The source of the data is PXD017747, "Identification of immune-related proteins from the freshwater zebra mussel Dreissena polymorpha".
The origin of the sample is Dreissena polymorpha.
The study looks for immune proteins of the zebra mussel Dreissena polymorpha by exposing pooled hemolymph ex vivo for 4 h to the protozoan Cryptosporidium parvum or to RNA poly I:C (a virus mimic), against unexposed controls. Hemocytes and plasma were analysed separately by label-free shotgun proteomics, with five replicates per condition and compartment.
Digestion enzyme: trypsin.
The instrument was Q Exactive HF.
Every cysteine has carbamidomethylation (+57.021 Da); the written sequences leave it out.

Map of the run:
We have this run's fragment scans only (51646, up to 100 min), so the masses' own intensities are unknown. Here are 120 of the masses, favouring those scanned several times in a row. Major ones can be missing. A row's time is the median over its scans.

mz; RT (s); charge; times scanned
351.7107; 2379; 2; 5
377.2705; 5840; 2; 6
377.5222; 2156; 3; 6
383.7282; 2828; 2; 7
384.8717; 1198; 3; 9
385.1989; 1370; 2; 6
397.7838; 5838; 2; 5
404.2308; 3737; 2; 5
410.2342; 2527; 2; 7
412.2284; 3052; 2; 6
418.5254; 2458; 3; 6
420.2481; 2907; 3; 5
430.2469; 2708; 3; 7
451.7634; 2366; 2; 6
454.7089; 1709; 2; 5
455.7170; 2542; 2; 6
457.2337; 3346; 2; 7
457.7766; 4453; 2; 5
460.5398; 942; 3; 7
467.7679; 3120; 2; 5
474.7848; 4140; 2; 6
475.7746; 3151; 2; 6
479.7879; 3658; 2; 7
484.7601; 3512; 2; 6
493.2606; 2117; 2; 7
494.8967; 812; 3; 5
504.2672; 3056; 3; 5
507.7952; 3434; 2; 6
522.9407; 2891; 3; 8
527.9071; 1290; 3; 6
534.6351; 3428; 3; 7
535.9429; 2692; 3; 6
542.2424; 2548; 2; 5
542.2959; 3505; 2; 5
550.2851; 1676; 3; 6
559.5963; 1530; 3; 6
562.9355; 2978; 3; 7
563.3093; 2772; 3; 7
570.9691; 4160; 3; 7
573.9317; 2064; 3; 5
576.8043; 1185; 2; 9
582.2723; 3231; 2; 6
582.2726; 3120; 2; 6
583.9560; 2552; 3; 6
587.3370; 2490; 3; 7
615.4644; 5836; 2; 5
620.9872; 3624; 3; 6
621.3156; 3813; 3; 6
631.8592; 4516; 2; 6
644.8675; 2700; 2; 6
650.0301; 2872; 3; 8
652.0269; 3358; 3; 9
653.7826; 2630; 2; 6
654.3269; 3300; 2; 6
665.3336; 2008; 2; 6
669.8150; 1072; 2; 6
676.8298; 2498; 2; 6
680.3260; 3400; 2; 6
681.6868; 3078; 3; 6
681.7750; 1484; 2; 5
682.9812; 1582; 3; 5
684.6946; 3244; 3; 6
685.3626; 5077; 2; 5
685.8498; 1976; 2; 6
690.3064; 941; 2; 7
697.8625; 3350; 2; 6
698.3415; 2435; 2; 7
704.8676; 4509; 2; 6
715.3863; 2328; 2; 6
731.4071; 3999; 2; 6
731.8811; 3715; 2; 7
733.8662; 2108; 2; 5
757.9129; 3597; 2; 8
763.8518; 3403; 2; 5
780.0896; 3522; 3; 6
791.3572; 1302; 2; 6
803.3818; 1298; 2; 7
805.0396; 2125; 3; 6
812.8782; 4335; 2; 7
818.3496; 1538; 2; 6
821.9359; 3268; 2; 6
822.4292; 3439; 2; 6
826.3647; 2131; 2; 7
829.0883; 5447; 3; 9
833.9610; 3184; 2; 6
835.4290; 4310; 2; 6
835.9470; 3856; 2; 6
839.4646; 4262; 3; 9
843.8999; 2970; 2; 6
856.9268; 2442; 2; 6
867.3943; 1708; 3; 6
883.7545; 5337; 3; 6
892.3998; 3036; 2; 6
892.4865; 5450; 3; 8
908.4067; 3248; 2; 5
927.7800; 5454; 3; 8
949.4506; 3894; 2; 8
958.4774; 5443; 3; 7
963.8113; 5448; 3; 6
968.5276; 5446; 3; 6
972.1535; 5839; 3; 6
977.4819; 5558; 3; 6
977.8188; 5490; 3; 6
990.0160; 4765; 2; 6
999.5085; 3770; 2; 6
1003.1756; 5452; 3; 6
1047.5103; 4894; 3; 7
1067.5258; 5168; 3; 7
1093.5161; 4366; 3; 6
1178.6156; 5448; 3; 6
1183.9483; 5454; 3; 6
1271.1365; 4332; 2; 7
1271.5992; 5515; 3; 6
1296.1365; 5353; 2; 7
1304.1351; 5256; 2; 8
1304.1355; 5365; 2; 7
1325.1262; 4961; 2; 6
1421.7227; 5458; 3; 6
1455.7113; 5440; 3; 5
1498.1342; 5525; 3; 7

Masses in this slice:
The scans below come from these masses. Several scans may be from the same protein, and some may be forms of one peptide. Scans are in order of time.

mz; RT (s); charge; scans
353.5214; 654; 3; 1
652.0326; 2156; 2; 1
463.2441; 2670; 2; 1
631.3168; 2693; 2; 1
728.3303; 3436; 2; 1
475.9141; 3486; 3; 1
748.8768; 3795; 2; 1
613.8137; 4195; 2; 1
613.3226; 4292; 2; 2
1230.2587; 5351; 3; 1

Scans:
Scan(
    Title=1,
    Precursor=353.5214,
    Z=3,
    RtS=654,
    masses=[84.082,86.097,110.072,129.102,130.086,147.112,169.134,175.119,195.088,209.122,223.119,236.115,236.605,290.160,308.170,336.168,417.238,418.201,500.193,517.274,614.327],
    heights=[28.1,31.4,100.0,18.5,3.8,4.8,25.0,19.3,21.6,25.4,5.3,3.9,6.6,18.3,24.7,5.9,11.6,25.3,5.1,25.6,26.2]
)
Suggested sequence: HGLHPVQDR
Chance of being right: 99%
Other possibilities: none found
Explained peaks:
- H immonium, 110.072
- L/I immonium, 86.097
- y5, 614.327
- y4, 517.274
- y3, 418.201
- b3, 308.170
- b2, 195.088
- y1, 175.119
- b3-H2O, 290.160
- b4^2, 223.119

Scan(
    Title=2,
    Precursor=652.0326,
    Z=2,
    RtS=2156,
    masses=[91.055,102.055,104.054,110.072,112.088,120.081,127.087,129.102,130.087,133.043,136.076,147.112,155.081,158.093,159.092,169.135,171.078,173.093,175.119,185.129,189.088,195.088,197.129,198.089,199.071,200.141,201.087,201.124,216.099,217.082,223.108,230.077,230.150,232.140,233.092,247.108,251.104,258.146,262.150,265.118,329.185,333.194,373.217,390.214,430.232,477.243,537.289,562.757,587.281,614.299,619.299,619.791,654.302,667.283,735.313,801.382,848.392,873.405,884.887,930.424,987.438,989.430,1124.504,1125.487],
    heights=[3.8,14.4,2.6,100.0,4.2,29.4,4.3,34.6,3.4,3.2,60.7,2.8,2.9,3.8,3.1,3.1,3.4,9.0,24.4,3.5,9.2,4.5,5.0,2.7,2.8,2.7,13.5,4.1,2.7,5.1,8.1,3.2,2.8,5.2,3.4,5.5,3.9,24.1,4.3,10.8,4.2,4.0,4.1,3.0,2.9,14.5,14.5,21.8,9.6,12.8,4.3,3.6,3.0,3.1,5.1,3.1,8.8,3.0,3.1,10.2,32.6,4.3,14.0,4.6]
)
Suggested sequence: unidentified

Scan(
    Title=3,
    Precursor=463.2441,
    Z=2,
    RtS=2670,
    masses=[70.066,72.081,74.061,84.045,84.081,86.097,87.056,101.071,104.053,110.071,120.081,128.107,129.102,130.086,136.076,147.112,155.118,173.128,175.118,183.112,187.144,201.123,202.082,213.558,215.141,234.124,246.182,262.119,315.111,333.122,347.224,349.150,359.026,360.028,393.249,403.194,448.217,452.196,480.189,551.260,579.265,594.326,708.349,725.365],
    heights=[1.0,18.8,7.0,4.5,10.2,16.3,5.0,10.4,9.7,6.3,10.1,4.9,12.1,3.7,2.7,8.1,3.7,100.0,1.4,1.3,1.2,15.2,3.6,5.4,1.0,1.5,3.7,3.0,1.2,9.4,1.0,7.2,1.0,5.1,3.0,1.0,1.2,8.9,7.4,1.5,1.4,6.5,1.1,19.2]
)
Suggested sequence: TVMSNFVK
Chance of being right: 99%
Other possibilities: none found
Explained peaks:
- a2, 173.128
- y6, 725.365
- V immonium, 72.081
- b2, 201.123
- y1-H2O, 129.102
- K-NH3 immonium, 84.081
- F immonium, 120.081
- M immonium, 104.053
- internal MSN, 333.122
- y1, 147.112
- internal MSNF, 480.189
- internal SNF, 349.150
- a1, 74.061
- y5, 594.326
- N immonium, 87.056
- y1-NH3, 130.086
- y2, 246.182
- internal SN, 202.082
- y3, 393.249
- internal NF, 262.119
- internal NF-CO, 234.124
- b2-H2O, 183.112
- internal SNFV, 448.217
- internal MSN-H2O, 315.111

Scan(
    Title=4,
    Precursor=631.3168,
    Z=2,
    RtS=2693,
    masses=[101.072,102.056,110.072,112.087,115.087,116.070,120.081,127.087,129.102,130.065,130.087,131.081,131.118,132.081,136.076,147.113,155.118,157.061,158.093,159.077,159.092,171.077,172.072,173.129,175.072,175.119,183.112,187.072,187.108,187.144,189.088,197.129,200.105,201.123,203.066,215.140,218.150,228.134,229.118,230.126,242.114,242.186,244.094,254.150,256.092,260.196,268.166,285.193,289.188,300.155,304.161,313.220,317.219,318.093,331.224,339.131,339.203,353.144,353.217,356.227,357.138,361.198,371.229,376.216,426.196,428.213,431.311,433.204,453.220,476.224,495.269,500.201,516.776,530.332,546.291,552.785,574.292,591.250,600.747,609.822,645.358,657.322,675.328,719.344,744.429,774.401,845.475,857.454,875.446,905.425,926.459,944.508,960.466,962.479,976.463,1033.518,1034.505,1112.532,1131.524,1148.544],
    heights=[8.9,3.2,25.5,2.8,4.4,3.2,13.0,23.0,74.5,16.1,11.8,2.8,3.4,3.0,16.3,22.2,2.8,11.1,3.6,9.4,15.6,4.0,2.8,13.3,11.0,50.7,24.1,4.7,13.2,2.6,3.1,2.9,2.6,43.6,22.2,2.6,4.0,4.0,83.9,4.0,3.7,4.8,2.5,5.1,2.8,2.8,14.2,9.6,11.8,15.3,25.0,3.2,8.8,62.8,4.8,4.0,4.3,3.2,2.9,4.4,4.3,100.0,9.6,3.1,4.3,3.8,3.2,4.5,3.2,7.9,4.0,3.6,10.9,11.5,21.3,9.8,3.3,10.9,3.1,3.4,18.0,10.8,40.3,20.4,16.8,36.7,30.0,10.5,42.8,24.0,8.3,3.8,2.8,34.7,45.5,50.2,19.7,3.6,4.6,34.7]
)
Suggested sequence: IDASTVEIEER
Chance of being right: 99%
Other possibilities: none found
Explained peaks:
- b2, 229.118
- y1, 175.119
- y9, 1033.518
- a2, 201.123
- y7, 875.446
- y5, 675.328
- y6, 774.401
- y8, 962.479
- y10, 1148.544
- y2, 304.161
- y4, 546.291
- b3, 300.155
- y5-H2O, 657.322
- y10-NH3, 1131.524
- y3, 433.204
- y1-NH3, 158.093
- E immonium, 102.056
- R-NH3 immonium, 112.087

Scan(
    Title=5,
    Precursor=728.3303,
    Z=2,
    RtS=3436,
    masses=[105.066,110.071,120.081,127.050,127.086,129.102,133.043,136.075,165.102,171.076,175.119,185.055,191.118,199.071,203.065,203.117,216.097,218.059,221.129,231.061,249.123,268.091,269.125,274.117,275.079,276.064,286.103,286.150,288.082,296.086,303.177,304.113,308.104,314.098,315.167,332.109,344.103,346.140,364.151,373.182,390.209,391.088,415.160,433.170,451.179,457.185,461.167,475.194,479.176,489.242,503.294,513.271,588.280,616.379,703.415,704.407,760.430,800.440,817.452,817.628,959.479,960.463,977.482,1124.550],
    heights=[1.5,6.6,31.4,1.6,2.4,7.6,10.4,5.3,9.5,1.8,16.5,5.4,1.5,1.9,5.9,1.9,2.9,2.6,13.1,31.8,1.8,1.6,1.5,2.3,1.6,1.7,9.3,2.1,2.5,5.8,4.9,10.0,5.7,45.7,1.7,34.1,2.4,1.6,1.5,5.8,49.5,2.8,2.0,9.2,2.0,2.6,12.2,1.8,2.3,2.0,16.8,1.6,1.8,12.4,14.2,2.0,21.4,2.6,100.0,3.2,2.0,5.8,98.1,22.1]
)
Suggested sequence: GE(co2)TFCGGSLISQR
Chance of being right: 90%
Other possibilities: none found
Explained peaks:
- y8, 817.452
- y9, 977.482
- y3, 390.209
- b3-H2O, 314.098
- b3, 332.109
- b2, 231.061
- F immonium, 120.081
- y10, 1124.550
- y7, 760.430
- y4, 503.294
- y1, 175.119
- y6, 703.415
- internal TF-CO, 221.129
- y5, 616.379
- b4-H2O, 461.167
- C(cam) immonium, 133.043
- a3, 304.113
- a2, 203.065
- y9-NH3, 960.463
- y3-NH3, 373.182
- internal FC, 308.104
- y2, 303.177
- internal SQ, 216.097
- internal CG, 218.059
- b4, 479.176
- y2-NH3, 286.150
- y9^2, 489.242
- a4, 451.179
- y9-H2O, 959.479
- internal TF, 249.123
- internal GGSL, 315.167
- internal CGG, 275.079

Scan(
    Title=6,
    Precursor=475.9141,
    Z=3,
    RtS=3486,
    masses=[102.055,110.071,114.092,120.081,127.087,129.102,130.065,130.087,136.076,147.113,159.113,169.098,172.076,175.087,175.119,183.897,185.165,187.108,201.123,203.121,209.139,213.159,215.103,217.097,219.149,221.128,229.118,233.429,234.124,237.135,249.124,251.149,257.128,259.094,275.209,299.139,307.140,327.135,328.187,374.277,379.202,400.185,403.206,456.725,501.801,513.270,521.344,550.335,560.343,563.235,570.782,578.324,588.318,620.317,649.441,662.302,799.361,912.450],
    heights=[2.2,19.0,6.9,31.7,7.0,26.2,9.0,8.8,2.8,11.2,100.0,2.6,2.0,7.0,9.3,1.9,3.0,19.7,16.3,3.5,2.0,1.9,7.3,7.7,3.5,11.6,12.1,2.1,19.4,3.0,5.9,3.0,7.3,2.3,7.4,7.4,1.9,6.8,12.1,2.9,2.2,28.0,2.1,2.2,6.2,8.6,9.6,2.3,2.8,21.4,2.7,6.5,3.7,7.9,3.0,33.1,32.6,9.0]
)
Suggested sequence: SVVDLLHVCNGGR
Chance of being right: 99%
Other possibilities: none found
Explained peaks:
- a2, 159.113
- y6, 662.302
- y7, 799.361
- y7^2, 400.185
- y5, 563.235
- b2, 187.108
- H immonium, 110.071
- internal DL-CO, 201.123
- internal DL, 229.118
- internal VDL, 328.187
- y1, 175.119
- y8, 912.450
- y9^2, 513.270
- y11^2, 620.317
- internal VD, 215.103
- internal LH, 251.149
- internal HV, 237.135
- y10^2, 570.782
- b2-H2O, 169.098
- y8^2, 456.725
- y4, 403.206
- internal HV-CO, 209.139

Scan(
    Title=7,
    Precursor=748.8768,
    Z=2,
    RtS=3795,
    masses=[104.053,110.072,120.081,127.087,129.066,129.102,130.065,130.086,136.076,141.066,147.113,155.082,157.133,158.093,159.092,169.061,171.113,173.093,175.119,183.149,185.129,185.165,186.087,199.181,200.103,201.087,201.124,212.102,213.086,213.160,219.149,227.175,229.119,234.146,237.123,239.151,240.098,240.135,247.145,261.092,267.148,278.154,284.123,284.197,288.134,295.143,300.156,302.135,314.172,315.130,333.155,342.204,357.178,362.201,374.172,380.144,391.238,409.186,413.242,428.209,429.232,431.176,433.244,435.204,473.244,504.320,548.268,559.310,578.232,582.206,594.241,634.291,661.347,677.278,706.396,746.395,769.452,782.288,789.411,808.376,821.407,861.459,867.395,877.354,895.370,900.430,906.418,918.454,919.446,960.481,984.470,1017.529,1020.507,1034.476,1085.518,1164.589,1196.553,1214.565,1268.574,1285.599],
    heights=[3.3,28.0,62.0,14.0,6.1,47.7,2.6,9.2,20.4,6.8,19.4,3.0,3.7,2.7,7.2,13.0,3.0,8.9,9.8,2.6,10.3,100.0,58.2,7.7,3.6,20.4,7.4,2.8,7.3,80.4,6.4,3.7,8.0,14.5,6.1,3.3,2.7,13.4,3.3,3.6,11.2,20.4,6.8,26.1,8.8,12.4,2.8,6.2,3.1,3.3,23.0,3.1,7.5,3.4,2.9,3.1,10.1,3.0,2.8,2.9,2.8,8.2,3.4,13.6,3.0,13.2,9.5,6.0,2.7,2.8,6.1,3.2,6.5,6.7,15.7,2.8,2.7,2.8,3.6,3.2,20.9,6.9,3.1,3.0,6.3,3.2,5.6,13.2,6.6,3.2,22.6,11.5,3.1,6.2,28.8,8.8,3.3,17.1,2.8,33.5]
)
Suggested sequence: ANFFVEQIDAQKS
Chance of being right: 90%
Other possibilities: none found
Explained peaks:
- F immonium, 120.081
- b2, 186.087
- b3, 333.155
- y2, 234.146
- y8, 918.454
- b2-NH3, 169.061
- y9, 1017.529
- y5, 548.268
- y10, 1164.589
- internal VEQ, 357.178
- y6, 661.347
- y7, 789.411
- y3, 362.201
- y4, 433.244
- internal DAQ, 315.130
- y8-H2O, 900.430
- internal NFF, 409.186
- internal IDA, 300.156
- a2, 158.093
Probable co-eluting peptide: VLAETYDSDLIMK (2+), giving y1 147.113, b2 213.160, y2 278.154, b3 284.197, y3 391.238, b4 413.242, y4 504.320, y7 821.407, y8 984.470, y9 1085.518, y10 1214.565, y11 1285.599

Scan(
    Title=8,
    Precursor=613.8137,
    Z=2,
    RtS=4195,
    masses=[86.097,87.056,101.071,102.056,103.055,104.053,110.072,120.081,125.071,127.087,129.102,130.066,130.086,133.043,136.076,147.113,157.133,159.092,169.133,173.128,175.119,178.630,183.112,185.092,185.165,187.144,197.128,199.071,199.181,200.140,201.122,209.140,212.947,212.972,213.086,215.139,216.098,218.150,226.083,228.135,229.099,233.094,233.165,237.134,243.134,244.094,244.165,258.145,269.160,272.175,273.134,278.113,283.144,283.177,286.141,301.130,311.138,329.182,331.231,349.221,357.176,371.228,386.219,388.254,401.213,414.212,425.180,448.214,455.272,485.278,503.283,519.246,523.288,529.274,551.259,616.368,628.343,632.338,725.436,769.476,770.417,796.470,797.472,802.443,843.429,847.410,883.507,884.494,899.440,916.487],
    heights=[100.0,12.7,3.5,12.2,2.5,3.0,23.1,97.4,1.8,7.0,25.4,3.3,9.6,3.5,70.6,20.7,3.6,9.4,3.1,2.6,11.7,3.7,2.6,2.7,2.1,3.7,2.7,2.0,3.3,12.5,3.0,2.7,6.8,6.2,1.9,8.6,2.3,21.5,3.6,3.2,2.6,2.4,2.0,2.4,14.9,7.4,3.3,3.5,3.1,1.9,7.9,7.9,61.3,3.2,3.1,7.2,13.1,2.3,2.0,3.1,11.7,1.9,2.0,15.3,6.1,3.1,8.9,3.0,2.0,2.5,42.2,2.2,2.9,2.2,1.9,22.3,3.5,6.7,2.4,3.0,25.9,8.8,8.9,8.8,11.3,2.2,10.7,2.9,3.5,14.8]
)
Suggested sequence: FYNWIN(deam)GIAK
Chance of being right: 99%
Other possibilities: none found
Explained peaks:
- L/I immonium, 86.097
- F immonium, 120.081
- Y immonium, 136.076
- a2, 283.144
- y5, 503.283
- y1-H2O, 129.102
- y6, 616.368
- y2, 218.150
- y1, 147.113
- y4, 388.254
- y8, 916.487
- b2, 311.138
- N immonium, 87.056
- y2-H2O, 200.140
- internal N(deam)GIA, 357.176
- y1-NH3, 130.086
- W immonium, 159.092
- b3, 425.180
- y7, 802.443
- internal YN, 278.113
- internal NW-CO, 273.134
- internal NW, 301.130
- internal NWI, 414.212
- internal IN(deam)G, 286.141
- y2-NH3, 201.122
- y3, 331.231
- y4-NH3, 371.228

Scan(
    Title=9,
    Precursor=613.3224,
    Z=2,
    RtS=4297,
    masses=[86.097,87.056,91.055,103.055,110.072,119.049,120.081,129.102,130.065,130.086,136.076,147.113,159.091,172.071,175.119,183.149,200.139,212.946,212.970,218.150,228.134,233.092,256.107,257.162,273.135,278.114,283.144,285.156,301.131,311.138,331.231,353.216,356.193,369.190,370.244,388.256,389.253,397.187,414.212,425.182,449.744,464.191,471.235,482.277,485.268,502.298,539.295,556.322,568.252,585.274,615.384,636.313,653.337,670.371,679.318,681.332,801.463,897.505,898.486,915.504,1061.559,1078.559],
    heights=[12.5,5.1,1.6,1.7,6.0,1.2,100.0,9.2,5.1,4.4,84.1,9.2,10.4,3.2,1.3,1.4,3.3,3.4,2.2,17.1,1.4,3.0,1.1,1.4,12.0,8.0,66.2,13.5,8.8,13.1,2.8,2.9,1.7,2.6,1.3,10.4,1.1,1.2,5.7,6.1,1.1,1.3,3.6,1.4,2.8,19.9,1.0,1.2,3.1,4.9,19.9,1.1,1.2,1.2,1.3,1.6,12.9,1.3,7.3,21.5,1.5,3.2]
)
Relative to scan 8, this peptide measures about 0.98 Da lighter. Shared peaks include scan 8's b2, b3, y1, y2, y3 and y4. Moved by the same mass: scan 8's y5 to 502.298, y6 to 615.384, y7 to 801.463, y8 to 915.504.
Suggested sequence: FYNWINGIAK
Chance of being right: 99%
Other possibilities: none found
Explained peaks:
- F immonium, 120.081
- Y immonium, 136.076
- a2, 283.144
- y8, 915.504
- y5, 502.298
- y6, 615.384
- y2, 218.150
- internal ING, 285.156
- b2, 311.138
- y7, 801.463
- L/I immonium, 86.097
- internal NW-CO, 273.135
- y4, 388.256
- W immonium, 159.091
- y1-H2O, 129.102
- y1, 147.113
- internal NW, 301.131
- internal YN, 278.114
- y8-NH3, 898.486
- b3, 425.182
- internal NWI, 414.212
- N immonium, 87.056
- y1-NH3, 130.086
- internal WING, 471.235
- y2-H2O, 200.139
- y9, 1078.559
- internal NG, 172.071
- y3, 331.231
- y5-NH3, 485.268
- internal NGIA, 356.193
- internal IN, 228.134
- y4-H2O, 370.244
- internal YNW, 464.191
- a3, 397.187
- y8-NH3^2, 449.744

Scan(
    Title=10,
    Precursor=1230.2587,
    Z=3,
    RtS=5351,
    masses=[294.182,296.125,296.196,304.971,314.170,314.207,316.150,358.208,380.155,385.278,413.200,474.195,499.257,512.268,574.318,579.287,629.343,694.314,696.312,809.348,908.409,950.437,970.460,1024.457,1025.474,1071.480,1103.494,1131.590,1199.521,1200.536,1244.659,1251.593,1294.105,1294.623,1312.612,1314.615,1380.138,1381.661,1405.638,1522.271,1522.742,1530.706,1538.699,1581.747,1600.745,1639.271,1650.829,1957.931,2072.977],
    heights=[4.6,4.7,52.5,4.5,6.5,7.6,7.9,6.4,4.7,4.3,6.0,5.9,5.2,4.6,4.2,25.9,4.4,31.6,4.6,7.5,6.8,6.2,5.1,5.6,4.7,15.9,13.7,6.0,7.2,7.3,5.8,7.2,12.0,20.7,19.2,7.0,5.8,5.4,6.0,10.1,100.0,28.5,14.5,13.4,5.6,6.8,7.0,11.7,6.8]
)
Suggested sequence: LTVVDTPGFGDSLNSIDCFKPILQYVDDQFER
Chance of being right: 90%
Other possibilities: none found
Explained peaks:
- y12, 1522.742
- b3-H2O, 296.196
- y5, 694.314
- y26^2, 1530.706
- y4, 579.287
- y10-H2O, 1294.623
- y10, 1312.612
- y8, 1071.480
- y21^2, 1294.105
- y15, 1957.931
- internal VDT, 316.150
- b3, 314.207
- y6, 809.348
- y9, 1199.521
- y13, 1650.829
- y7, 908.409
- y16, 2072.977
- internal VVD, 314.170
- internal VDTP, 413.200
- internal PGFGD, 474.195
- y23^2, 1380.138
- y15-H2O^2, 970.460
- b6, 629.343

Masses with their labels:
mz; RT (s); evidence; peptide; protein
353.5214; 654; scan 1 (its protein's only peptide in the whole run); HGLHPVQDR; Xanthine dehydrogenase (A0A9D4LLS0) (rests on one peptide)
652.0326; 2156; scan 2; unknown; -
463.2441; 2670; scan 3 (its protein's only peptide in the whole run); TVMSNFVK; Uncharacterized protein (A0A9D4DQT3) (rests on one peptide)
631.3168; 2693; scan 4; IDASTVEIEER; Septin (A0A9D4N610)
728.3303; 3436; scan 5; GE(co2)TFCGGSLISQR; Peptidase S1 domain-containing protein (A0A9D4NFA6)
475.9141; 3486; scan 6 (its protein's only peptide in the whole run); SVVDLLHVCNGGR; Vitelline membrane outer layer protein 1 homolog (A0A9D3YDF4) (rests on one peptide)
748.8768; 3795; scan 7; ANFFVEQIDAQKS; EF-hand domain-containing protein (A0A9D4GTP7)
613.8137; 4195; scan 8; FYNWIN(deam)GIAK; Peptidase S1 domain-containing protein (A0A9D4NFA6)
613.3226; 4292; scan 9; FYNWINGIAK; Peptidase S1 domain-containing protein (A0A9D4NFA6)
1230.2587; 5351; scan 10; LTVVDTPGFGDSLNSIDCFKPILQYVDDQFER; Septin (A0A9D4N610)

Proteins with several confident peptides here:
- Scans 4 and 10: 2 peptides of Septin (DPMN_013762, A0A9D4N610). These scans cover residues 136-146 and 152-183 of its 432 residues.
- Scans 5, 8 and 9: 2 peptides of Peptidase S1 domain-containing protein (DPMN_016814, A0A9D4NFA6). These scans cover residues 70-82 and 283-292 of its 305 residues.